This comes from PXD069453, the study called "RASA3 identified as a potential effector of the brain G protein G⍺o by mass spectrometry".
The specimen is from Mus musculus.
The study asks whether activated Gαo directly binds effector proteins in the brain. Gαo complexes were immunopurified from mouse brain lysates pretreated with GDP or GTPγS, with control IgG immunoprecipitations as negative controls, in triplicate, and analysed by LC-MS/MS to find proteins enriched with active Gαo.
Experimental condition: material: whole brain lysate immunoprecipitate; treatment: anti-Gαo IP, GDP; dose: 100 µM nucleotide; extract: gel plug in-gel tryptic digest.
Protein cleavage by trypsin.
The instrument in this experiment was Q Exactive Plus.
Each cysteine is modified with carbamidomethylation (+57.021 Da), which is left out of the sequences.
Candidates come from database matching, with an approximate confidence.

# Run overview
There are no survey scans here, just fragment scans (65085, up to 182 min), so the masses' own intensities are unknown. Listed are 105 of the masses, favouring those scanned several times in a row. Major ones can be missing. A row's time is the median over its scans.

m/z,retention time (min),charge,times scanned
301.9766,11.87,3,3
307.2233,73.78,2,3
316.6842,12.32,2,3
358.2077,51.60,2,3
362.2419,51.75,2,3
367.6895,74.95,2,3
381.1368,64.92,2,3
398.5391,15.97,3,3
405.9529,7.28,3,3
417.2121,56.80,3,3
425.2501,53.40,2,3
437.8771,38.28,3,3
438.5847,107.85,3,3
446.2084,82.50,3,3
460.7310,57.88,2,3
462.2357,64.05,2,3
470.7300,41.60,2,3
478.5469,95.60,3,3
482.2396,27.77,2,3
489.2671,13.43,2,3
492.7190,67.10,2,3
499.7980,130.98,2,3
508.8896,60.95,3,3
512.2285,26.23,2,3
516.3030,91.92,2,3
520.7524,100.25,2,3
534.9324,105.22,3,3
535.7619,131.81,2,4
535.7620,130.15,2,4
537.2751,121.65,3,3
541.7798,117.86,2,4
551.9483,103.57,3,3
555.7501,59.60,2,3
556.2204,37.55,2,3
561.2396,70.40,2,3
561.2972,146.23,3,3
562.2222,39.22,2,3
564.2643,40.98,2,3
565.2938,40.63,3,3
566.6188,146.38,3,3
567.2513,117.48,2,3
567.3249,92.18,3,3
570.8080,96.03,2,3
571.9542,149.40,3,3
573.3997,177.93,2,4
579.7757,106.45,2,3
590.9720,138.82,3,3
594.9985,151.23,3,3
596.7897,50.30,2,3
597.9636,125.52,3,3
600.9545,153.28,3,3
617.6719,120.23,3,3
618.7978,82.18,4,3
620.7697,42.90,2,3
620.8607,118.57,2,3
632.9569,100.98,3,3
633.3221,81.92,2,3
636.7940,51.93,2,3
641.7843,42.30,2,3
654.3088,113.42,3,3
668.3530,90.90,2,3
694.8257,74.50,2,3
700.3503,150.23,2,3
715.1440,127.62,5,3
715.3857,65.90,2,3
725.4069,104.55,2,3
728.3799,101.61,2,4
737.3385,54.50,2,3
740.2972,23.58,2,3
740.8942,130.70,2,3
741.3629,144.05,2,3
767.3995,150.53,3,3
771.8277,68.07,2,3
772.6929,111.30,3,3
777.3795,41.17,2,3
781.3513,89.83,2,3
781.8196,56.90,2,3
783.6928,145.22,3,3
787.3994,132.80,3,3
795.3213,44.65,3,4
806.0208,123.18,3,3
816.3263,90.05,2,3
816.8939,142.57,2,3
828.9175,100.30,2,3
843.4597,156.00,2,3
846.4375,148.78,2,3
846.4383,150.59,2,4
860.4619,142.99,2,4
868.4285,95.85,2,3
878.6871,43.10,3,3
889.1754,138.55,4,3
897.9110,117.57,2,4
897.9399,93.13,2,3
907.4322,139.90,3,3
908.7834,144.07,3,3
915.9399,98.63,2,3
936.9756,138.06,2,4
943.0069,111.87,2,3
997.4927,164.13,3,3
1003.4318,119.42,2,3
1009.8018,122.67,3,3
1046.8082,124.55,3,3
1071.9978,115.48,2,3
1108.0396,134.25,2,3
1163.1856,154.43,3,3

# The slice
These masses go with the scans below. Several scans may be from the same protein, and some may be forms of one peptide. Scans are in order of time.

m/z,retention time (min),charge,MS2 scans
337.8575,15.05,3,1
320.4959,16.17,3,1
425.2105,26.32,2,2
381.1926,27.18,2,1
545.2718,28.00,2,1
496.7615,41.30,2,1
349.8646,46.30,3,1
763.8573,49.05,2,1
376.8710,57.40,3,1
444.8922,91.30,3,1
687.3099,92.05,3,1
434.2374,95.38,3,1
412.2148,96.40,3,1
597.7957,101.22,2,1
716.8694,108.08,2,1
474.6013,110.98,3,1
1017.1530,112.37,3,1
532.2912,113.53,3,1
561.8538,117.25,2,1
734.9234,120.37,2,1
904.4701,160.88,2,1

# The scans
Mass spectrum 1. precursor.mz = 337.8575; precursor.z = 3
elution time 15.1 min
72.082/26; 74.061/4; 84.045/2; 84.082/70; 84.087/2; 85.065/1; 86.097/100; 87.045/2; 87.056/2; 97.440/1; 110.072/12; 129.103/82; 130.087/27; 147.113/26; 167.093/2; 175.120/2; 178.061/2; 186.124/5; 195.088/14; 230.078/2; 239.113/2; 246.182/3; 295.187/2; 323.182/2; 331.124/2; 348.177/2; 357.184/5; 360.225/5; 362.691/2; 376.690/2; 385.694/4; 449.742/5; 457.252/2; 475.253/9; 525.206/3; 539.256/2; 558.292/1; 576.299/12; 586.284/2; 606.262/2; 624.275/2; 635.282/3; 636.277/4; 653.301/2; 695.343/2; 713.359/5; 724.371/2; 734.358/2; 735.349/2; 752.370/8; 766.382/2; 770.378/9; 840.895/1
ID: LKGHTDNVK
Est. probability: 0.99
Matched peaks: 72.08 immonium V, 74.06 y1++, 84.08 immonium K-NH3, 86.10 immonium L/I, 87.06 immonium N, 110.07 immonium H, 129.10 y1-H2O, 130.09 y1-NH3, 147.11 y1, 167.09 int. GH-CO, 186.12 int. KG, 195.09 int. GH, 230.08 int. DN, 239.11 int. HT, 246.18 y2, 323.18 int. KGH, 331.12 int. TDN, 348.18 y6-H2O++, 357.18 y6++, 360.23 y3, 376.69 y7-H2O++, 385.69 y7++, 449.74 y8++, 475.25 y4, 558.29 y5-H2O, 576.30 y5, 695.34 y6-H2O, 713.36 y6, 752.37 y7-H2O, 766.38 b7, 770.38 y7

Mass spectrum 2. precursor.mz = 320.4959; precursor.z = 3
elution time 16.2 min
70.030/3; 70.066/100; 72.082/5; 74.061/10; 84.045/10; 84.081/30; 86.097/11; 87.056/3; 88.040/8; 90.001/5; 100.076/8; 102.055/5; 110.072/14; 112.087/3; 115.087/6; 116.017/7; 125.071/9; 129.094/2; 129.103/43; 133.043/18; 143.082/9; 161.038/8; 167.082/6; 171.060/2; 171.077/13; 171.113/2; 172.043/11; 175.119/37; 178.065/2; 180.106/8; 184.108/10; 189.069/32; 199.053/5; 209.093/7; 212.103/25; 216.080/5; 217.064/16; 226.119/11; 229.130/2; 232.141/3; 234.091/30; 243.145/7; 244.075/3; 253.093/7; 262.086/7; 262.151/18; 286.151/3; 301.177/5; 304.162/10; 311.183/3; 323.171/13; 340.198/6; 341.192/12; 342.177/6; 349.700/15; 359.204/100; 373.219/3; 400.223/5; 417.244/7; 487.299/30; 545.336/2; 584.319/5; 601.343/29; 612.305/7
ID: CTPNKPSR
Est. probability: 0.99
Matched peaks: 70.07 immonium P, 74.06 immonium T, 84.08 immonium K-NH3, 87.06 immonium N, 112.09 immonium R-NH3, 133.04 a1, 175.12 y1, 180.11 y3++, 184.11 int. PN-CO, 212.10 int. PN, 234.09 a2, 243.15 int. NK, 244.08 b2-H2O, 262.09 b2, 262.15 y2, 301.18 y5++, 340.20 int. PNK, 341.19 y3-H2O, 342.18 y3-NH3, 349.70 y6++, 359.20 y3, 400.22 y7++, 487.30 y4, 584.32 y5-NH3, 601.34 y5

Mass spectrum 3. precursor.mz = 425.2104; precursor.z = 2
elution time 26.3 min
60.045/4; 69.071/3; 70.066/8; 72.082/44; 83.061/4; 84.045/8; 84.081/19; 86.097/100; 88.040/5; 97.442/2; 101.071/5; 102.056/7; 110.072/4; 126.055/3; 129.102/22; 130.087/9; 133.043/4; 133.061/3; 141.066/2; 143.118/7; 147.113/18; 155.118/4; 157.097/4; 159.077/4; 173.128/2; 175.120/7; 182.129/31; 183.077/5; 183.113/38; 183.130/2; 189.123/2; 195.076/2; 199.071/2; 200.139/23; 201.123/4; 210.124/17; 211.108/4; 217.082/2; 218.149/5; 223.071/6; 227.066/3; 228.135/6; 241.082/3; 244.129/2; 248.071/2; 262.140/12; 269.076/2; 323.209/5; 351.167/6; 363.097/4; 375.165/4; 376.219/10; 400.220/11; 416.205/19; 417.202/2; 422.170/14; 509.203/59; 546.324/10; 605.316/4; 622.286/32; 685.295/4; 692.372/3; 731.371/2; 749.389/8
ID: QVISCDK
Est. probability: 0.99
Matched peaks: 60.05 immonium S, 72.08 immonium V, 84.05 immonium Q-NH3, 84.08 immonium K-NH3, 86.10 immonium L/I, 88.04 immonium D, 101.07 a1, 129.10 y1-H2O, 130.09 y1-NH3, 133.04 immonium C(cam), 147.11 y1, 173.13 int. IS-CO, 183.11 int. IS-H2O, 200.14 a2, 201.12 int. IS, 210.12 b2-H2O, 211.11 b2-NH3, 228.14 b2, 244.13 y2-H2O, 248.07 int. SC, 262.14 y2, 323.21 b3-H2O, 363.10 int. SCD, 416.21 parent-H2O++, 422.17 y3, 509.20 y4, 622.29 y5, 685.30 b6-H2O

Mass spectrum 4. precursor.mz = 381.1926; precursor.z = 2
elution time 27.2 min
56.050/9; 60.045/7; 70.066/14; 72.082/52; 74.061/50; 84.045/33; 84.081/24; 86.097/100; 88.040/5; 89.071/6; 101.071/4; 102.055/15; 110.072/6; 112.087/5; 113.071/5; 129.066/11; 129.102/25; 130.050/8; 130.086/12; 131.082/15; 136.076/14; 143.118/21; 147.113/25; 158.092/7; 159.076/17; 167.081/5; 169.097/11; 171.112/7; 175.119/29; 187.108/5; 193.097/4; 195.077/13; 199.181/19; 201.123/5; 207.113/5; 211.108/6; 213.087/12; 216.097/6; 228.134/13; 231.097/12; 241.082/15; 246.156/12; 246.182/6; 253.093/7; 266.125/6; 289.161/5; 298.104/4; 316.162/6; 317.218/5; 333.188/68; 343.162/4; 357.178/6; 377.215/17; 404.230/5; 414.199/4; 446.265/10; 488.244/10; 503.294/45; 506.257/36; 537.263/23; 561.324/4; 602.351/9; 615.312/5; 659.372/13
ID: EEGLSAR
Est. probability: 0.99
Matched peaks: 60.05 immonium S, 84.05 immonium E-H2O, 86.10 immonium L/I, 102.06 a1, 112.09 immonium R-NH3, 158.09 y1-NH3, 175.12 y1, 231.10 a2, 241.08 b2-H2O, 246.16 y2, 298.10 b3-H2O, 316.16 y3-NH3, 333.19 y3, 503.29 y5, 615.31 y6-NH3

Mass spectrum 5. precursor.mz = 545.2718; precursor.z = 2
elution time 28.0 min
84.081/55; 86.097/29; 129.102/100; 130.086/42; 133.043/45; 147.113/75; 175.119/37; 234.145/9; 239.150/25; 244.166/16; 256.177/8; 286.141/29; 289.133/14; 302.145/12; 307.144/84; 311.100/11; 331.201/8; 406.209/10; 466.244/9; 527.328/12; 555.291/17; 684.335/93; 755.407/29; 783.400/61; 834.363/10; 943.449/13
ID: VRPSDEVCK
Est. probability: 0.99
Matched peaks: 84.08 immonium K-NH3, 129.10 y1-H2O, 130.09 y1-NH3, 133.04 immonium C(cam), 147.11 y1, 239.15 b2-NH3, 256.18 b2, 289.13 y2-H2O, 307.14 y2, 406.21 y3, 555.29 b5, 684.34 b6, 755.41 a7, 783.40 b7, 834.36 y7, 943.45 b8

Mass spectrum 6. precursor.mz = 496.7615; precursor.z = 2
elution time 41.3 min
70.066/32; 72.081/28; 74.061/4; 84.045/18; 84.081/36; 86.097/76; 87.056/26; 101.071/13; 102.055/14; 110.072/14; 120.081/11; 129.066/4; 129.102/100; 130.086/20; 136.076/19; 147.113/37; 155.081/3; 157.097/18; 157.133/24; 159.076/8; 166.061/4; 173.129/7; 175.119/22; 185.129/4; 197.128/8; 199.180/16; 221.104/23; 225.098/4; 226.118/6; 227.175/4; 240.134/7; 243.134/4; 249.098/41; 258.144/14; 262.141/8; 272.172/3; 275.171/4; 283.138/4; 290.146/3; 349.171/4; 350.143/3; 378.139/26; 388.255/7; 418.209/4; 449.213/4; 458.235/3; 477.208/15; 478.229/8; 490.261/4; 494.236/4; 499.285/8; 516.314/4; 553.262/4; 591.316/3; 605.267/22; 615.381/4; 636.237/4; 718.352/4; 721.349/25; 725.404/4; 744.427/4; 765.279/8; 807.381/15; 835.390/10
ID: (pyro)-QHEVQLQK
Est. probability: 0.99
Matched peaks: 72.08 immonium V, 84.05 a1, 84.08 immonium K-NH3, 86.10 immonium L/I, 101.07 immonium Q, 102.06 immonium E, 110.07 immonium H, 129.10 y1-H2O, 130.09 y1-NH3, 147.11 y1, 221.10 a2, 249.10 b2, 258.14 y2-NH3, 275.17 y2, 350.14 a3, 378.14 b3, 388.26 y3, 449.21 a4, 477.21 b4, 494.24 int. HEVQ, 499.29 y4-NH3, 516.31 y4, 605.27 b5, 615.38 y5, 718.35 b6, 744.43 y6

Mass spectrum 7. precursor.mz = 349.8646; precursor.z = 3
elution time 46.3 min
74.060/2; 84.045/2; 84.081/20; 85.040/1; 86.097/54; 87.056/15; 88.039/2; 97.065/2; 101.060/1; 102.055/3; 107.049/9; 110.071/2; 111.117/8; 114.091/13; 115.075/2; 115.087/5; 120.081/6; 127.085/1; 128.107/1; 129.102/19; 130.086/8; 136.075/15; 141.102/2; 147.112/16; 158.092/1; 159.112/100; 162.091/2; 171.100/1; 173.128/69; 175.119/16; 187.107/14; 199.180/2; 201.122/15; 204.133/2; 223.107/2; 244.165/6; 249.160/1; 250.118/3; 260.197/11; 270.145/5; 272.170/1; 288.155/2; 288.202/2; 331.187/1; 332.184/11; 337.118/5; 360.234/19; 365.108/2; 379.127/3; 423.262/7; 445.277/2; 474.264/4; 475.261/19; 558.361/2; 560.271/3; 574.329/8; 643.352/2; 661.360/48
ID: SVSLSVDGKR
Est. probability: 0.99
Matched peaks: 84.08 immonium K-NH3, 86.10 immonium L/I, 88.04 immonium D, 158.09 y1-NH3, 159.11 a2, 173.13 int. SL-CO, 175.12 y1, 187.11 b2, 201.12 int. SL, 270.15 int. SLS-H2O, 288.16 int. SLS, 331.19 y6++, 360.23 y3, 475.26 y4, 574.33 y5, 643.35 y6-H2O, 661.36 y6

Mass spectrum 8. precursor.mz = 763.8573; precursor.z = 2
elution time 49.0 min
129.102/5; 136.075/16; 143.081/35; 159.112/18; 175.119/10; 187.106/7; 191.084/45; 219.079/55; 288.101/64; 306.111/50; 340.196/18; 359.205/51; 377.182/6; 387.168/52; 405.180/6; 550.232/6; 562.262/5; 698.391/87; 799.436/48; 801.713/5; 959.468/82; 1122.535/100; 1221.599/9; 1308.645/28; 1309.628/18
ID: SMSVYCTPNKPSR
Est. probability: 0.99
Matched peaks: 136.08 immonium Y, 159.11 int. SV-CO, 175.12 y1, 187.11 int. SV, 191.08 a2, 219.08 b2, 288.10 b3-H2O, 306.11 b3, 340.20 int. PNK, 359.21 y3, 377.18 a4, 387.17 b4-H2O, 405.18 b4, 550.23 b5-H2O, 698.39 y6, 799.44 y7, 959.47 y8, 1122.54 y9, 1221.60 y10, 1308.65 y11

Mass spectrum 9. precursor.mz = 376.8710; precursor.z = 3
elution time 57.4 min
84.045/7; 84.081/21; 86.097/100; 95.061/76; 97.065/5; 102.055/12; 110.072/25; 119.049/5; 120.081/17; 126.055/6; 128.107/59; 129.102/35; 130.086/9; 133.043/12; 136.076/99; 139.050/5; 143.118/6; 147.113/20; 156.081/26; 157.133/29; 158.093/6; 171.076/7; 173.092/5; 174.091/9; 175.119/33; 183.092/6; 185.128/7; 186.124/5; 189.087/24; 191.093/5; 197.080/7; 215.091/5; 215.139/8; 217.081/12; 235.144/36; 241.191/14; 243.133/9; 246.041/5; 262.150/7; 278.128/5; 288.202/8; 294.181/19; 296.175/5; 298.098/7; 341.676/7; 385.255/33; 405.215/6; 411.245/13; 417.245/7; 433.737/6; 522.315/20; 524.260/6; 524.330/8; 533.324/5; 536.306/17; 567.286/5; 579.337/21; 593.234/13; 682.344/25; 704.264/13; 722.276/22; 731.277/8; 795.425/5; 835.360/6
ID: YVAICHPLR
Est. probability: 0.50
Could also be: YVAICHPIR, 0.50
Matched peaks, assuming the first: 86.10 immonium L/I, 110.07 immonium H, 133.04 immonium C(cam), 136.08 immonium Y, 158.09 y1-NH3, 175.12 y1, 235.14 a2, 288.20 y2, 341.68 y5++, 385.26 y3, 433.74 y7++, 522.32 y4, 682.34 y5, 795.43 y6

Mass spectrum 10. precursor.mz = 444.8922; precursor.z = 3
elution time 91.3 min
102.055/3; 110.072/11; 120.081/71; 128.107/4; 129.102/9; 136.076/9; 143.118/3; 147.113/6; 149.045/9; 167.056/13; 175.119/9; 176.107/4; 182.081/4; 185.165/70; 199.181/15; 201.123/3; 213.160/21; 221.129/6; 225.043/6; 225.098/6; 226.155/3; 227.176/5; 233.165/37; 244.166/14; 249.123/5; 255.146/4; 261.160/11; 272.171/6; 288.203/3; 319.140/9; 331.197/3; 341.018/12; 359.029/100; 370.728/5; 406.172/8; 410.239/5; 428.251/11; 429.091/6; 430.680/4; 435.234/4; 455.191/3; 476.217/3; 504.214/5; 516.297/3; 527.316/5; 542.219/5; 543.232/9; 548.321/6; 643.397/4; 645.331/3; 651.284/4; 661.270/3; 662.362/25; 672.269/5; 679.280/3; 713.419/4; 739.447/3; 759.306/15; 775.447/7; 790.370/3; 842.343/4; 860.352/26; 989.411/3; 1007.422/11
ID: LVLFTSEHSHY
Est. probability: 0.99
Matched peaks: 102.06 immonium E, 110.07 immonium H, 120.08 immonium F, 136.08 immonium Y, 182.08 y1, 185.17 a2, 213.16 b2, 221.13 int. FT-CO, 225.10 int. HS, 233.17 int. LF-CO, 249.12 int. FT, 261.16 int. LF, 319.14 y2, 406.17 y3, 430.68 y7++, 455.19 int. TSEH, 504.21 y8++, 543.23 y4, 672.27 y5, 759.31 y6, 842.34 y7-H2O, 860.35 y7, 989.41 y8-H2O, 1007.42 y8

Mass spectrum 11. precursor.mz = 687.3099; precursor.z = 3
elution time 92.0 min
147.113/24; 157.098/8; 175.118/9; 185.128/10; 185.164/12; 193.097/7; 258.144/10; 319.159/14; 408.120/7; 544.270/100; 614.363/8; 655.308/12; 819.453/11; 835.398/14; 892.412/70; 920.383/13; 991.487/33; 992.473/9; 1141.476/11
ID: ALMM(ox)ESGTTMVGYQPQGDK
Est. probability: 0.45
Could also be: ALM(ox)MESGTTMVGYQPQGDK, 0.40; ALMMESGTTM(ox)VGYQPQGDK, 0.05
Matched peaks, assuming the first: 147.11 y1, 157.10 int. VG, 185.13 b2, 319.16 y3, 544.27 y5, 655.31 y6-NH3, 835.40 y7, 892.41 y8, 920.38 b9-H2O, 991.49 y9

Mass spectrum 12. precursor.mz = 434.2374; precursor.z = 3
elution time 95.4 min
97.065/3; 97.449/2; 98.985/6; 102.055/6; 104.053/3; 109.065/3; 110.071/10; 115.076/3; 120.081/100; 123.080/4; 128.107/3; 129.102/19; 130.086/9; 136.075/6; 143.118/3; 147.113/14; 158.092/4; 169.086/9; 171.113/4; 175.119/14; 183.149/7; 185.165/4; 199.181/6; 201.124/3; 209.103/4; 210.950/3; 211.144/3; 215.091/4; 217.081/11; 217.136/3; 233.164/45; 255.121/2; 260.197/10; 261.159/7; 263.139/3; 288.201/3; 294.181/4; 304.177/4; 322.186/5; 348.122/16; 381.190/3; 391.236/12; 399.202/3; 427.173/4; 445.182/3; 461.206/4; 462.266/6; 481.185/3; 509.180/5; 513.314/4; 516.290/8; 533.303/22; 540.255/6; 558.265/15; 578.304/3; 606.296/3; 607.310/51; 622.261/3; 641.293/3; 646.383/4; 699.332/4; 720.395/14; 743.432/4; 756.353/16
ID: HGYSLPIASSIR
Est. probability: 0.99
Matched peaks: 110.07 immonium H, 136.08 immonium Y, 158.09 y1-NH3, 175.12 y1, 288.20 y2, 427.17 b4-H2O, 445.18 b4, 462.27 y4, 533.30 y5, 540.26 b5-H2O, 558.27 b5, 646.38 y6, 743.43 y7

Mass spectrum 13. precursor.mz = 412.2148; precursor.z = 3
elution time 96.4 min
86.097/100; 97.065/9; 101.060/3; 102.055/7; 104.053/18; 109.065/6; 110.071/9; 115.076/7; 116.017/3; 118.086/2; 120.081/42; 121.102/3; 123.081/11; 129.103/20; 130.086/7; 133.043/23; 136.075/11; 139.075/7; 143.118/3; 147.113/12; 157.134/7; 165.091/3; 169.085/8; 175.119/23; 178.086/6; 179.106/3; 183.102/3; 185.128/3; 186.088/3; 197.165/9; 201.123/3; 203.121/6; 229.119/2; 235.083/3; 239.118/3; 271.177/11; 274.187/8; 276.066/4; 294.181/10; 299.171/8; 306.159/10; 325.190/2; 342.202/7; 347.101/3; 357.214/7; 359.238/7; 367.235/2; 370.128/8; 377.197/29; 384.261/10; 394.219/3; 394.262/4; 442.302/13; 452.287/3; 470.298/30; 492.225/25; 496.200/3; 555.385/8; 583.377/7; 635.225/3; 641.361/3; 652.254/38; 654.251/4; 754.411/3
ID: KLDLICDAMR
Est. probability: 0.99
Matched peaks: 86.10 immonium L/I, 104.05 immonium M, 133.04 immonium C(cam), 175.12 y1, 201.12 int. LD-CO, 229.12 int. LD, 276.07 int. CD, 306.16 y2, 342.20 int. LDL, 347.10 int. CDA, 357.21 b3, 377.20 y3, 442.30 a4, 452.29 b4-H2O, 470.30 b4, 492.23 y4, 555.39 a5, 583.38 b5, 635.23 y5-NH3, 652.25 y5

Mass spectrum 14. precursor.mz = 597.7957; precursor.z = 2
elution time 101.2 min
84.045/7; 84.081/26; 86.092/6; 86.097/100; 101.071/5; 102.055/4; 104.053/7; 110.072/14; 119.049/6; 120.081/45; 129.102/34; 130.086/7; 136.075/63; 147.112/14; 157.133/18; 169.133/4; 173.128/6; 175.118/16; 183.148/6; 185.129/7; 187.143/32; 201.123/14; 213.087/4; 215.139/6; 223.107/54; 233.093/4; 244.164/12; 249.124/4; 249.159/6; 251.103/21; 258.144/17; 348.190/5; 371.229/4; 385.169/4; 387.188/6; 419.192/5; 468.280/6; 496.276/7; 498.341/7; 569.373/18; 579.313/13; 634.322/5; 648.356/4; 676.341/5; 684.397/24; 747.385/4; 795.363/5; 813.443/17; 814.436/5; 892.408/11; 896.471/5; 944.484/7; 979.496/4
ID: SYMEDAPLLR
Est. probability: 0.99
Matched peaks: 84.05 immonium E-H2O, 86.10 immonium L/I, 102.06 immonium E, 104.05 immonium M, 136.08 immonium Y, 175.12 y1, 223.11 a2, 233.09 b2-H2O, 251.10 b2, 498.34 y4, 569.37 y5, 684.40 y6, 813.44 y7, 944.48 y8

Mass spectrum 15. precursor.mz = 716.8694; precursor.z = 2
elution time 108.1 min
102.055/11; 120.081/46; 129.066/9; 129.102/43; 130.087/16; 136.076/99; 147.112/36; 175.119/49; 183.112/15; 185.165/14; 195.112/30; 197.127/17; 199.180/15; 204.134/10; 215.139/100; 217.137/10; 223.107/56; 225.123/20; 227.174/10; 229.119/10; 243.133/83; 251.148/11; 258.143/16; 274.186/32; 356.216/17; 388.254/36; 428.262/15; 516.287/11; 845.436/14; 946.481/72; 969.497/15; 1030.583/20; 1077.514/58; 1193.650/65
ID: ELIMTNDDILQK
Est. probability: 0.95
Matched peaks: 102.06 a1, 129.10 y1-H2O, 130.09 y1-NH3, 147.11 y1, 199.18 int. LI-CO, 215.14 a2, 225.12 b2-H2O, 227.17 int. LI, 229.12 int. DI, 243.13 b2, 258.14 y2-NH3, 356.22 b3, 388.25 y3, 845.44 y7, 946.48 y8, 1077.51 y9

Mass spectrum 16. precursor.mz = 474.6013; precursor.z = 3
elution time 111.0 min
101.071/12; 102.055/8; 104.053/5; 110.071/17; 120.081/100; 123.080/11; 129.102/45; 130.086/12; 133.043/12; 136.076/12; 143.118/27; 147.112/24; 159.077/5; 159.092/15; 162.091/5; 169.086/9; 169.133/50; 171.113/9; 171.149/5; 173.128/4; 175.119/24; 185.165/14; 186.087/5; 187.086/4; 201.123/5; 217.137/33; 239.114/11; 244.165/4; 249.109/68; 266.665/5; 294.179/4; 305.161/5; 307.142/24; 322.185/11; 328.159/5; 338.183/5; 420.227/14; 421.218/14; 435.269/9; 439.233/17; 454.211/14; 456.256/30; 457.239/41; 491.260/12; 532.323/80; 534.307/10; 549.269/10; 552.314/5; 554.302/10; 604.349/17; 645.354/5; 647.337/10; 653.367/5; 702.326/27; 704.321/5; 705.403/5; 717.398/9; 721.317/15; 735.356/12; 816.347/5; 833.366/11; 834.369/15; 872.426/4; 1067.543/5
ID: KGGFTLTGQPIFR
Est. probability: 0.99
Matched peaks: 101.07 immonium Q, 120.08 immonium F, 175.12 y1, 266.67 y4++, 305.16 y2-NH3, 322.19 y2, 435.27 y3, 491.26 b5, 532.32 y4, 604.35 b6, 705.40 b7, 717.40 y6
Likely interfering peptide: SLHTLFGDELCK, 3+, precursor 473.90. Ions: 147.11 y1, 201.12 b2, 307.14 y2, 338.18 b3, 420.23 y3, 439.23 b4, 549.27 y4, 552.31 b5, 721.32 y6

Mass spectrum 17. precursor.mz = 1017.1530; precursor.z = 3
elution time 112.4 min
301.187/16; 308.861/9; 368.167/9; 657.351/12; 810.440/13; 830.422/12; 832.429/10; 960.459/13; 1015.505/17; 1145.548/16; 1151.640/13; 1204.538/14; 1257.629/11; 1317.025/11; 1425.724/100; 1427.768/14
ID: ASLKEDSTQEDVTSMPALENAATEEVGPK selected as M+2
Est. probability: 0.90
Matched peaks: 301.19 y3, 830.42 y8, 960.46 b9, 1015.51 y10, 1204.54 b11, 1257.63 y12, 1425.72 y14

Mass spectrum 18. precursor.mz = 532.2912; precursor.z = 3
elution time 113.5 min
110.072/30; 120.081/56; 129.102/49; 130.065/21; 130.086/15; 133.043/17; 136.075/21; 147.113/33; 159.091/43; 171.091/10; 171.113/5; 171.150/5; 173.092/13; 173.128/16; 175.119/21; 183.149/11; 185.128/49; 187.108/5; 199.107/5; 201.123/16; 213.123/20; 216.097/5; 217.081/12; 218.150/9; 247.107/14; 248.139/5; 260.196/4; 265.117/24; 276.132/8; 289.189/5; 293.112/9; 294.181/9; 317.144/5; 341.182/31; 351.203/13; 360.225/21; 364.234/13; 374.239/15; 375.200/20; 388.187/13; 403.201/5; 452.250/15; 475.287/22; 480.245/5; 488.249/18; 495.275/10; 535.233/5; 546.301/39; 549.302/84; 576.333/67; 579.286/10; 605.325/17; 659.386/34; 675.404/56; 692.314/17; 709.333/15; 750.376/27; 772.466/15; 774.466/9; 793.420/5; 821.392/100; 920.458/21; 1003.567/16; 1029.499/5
ID: FRGPFTDVVTTNLK
Est. probability: 0.99
Matched peaks: 120.08 immonium F, 129.10 y1-H2O, 130.09 y1-NH3, 147.11 y1, 260.20 y2, 317.14 int. TTN, 374.24 y3, 475.29 y4, 576.33 y5, 675.40 y6, 774.47 y7, 821.39 b7, 920.46 b8

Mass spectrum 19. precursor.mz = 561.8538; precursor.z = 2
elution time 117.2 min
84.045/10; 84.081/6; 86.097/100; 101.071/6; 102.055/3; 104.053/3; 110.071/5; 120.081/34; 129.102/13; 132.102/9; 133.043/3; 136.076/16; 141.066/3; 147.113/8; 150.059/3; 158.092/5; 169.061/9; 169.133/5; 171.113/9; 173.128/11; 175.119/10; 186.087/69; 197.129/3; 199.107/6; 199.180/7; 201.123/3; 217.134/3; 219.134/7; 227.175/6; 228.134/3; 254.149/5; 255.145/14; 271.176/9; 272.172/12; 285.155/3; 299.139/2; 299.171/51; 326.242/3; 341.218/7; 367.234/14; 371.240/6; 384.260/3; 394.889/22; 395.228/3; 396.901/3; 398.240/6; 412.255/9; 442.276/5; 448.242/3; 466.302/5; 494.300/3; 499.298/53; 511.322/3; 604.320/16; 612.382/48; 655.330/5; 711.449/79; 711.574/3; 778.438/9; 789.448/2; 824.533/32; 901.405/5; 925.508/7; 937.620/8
ID: ANLIVLGAVPR
Est. probability: 0.99
Matched peaks: 86.10 immonium L/I, 158.09 a2, 169.06 b2-NH3, 169.13 int. VP-CO, 171.11 int. LG, 175.12 y1, 186.09 b2, 197.13 int. VP, 199.18 int. LI-CO, 227.18 int. LI, 228.13 int. NL, 255.15 y2-NH3, 271.18 a3, 272.17 y2, 299.17 b3, 326.24 int. LIV, 341.22 int. NLI, 371.24 y3, 384.26 a4, 395.23 b4-NH3, 412.26 b4, 442.28 y4, 494.30 b5-NH3, 499.30 y5, 511.32 b5, 612.38 y6, 711.45 y7, 824.53 y8, 937.62 y9

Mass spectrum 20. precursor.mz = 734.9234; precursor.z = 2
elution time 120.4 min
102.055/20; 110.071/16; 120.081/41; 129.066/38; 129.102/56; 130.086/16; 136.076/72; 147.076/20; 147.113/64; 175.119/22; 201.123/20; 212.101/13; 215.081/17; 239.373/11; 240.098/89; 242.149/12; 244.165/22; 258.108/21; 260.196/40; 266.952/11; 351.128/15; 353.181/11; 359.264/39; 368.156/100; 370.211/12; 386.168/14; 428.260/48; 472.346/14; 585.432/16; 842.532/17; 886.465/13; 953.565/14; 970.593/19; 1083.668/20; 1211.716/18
ID: EQQLQQELLVLK
Est. probability: 0.99
Matched peaks: 102.06 a1, 129.10 y1-H2O, 130.09 y1-NH3, 147.11 y1, 240.10 b2-H2O, 242.15 int. QL, 258.11 b2, 260.20 y2, 359.26 y3, 368.16 b3-H2O, 386.17 b3, 472.35 y4, 585.43 y5, 842.53 y7, 953.57 y8-NH3, 970.59 y8, 1083.67 y9

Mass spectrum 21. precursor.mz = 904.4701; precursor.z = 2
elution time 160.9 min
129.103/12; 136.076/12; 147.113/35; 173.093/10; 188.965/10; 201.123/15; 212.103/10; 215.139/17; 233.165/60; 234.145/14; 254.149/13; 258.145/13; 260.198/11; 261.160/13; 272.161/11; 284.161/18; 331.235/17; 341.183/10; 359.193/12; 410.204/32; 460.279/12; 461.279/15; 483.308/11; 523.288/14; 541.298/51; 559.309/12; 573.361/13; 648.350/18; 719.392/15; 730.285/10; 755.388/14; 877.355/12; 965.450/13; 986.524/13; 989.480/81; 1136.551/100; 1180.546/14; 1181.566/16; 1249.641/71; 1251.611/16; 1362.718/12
ID: SGITSLLFGEDDLEALK
Est. probability: 0.99
Matched peaks: 129.10 y1-H2O, 147.11 y1, 201.12 int. SL, 215.14 int. IT, 233.17 int. LF-CO, 254.15 int. GIT-H2O, 258.15 b3, 260.20 y2, 261.16 int. LF, 272.16 int. GIT, 331.24 y3, 341.18 b4-H2O, 359.19 b4, 460.28 y4, 461.28 int. SLLF, 541.30 b6-H2O, 559.31 b6, 573.36 y5, 989.48 y9, 1136.55 y10, 1249.64 y11, 1362.72 y12

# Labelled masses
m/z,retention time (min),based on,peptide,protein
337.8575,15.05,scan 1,LKGHTDNVK,Wdr48
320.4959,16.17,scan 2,CTPNKPSR,Atp2a2
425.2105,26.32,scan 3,QVISCDK,Diras1 (or a close relative)
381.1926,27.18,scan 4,EEGLSAR,Vapb
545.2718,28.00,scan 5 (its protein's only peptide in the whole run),VRPSDEVCK,Cbs (rests on one peptide)
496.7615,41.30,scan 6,(pyro)-QHEVQLQK,Hdac5
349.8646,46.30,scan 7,SVSLSVDGKR,Diras1
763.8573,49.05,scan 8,SMSVYCTPNKPSR,Atp2a2
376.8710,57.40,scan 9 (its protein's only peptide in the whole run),YVAICHPLR (I or L uncertain),Or51e2 (or a close relative) (rests on one peptide)
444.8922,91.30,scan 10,LVLFTSEHSHY,Gad1
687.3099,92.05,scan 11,ALMM(ox)ESGTTMVGYQPQGDK (site uncertain),Gad1
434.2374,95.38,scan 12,HGYSLPIASSIR,Tsc2
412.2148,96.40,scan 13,KLDLICDAMR,Elp1
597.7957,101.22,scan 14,SYMEDAPLLR,Tsc2
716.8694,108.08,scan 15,ELIMTNDDILQK,Armc8
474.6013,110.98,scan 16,KGGFTLTGQPIFR,Slc8a1
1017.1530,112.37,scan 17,ASLKEDSTQEDVTSMPALENAATEEVGPK selected as M+2,Trappc12
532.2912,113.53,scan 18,FRGPFTDVVTTNLK,Vapb
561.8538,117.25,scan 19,ANLIVLGAVPR,Armc8
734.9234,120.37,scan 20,EQQLQQELLVLK,Hdac5
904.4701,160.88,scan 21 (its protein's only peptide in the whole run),SGITSLLFGEDDLEALK,Sgsm3 (rests on one peptide)

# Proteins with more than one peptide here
- Scans 2 and 8: 2 peptides of Sarcoplasmic/endoplasmic reticulum calcium ATPase 2 (Atp2a2, O55143). These scans cover residues 493-505 of its 1044 residues.
- Scans 3 and 7: 2 peptides of GTP-binding protein Di-Ras1 (Diras1, Q91Z61). These scans cover residues 46-52 and 172-181 of its 198 residues. 1 of the peptides could also come from a close relative.
- Scans 4 and 18: 2 peptides of Vesicle-associated membrane protein-associated protein B (Vapb, Q9QY76). These scans cover residues 18-31 and 217-223 of its 243 residues.
- Scans 6 and 20: 2 peptides of Histone deacetylase 5 (Hdac5, Q9Z2V6). These scans cover residues 73-84 and 108-115 of its 1113 residues.
- Scans 10 and 11: 2 peptides of Glutamate decarboxylase 1 (Gad1, P48318). These scans cover residues 281-291 and 543-561 of its 593 residues.
- Scans 12 and 14: 2 peptides of Tuberin (Tsc2, Q61037). These scans cover residues 284-293 and 600-611 of its 1814 residues.
- Scans 15 and 19: 2 peptides of Armadillo repeat-containing protein 8 (Armc8, Q9DBR3). These scans cover residues 55-65 and 591-602 of its 673 residues.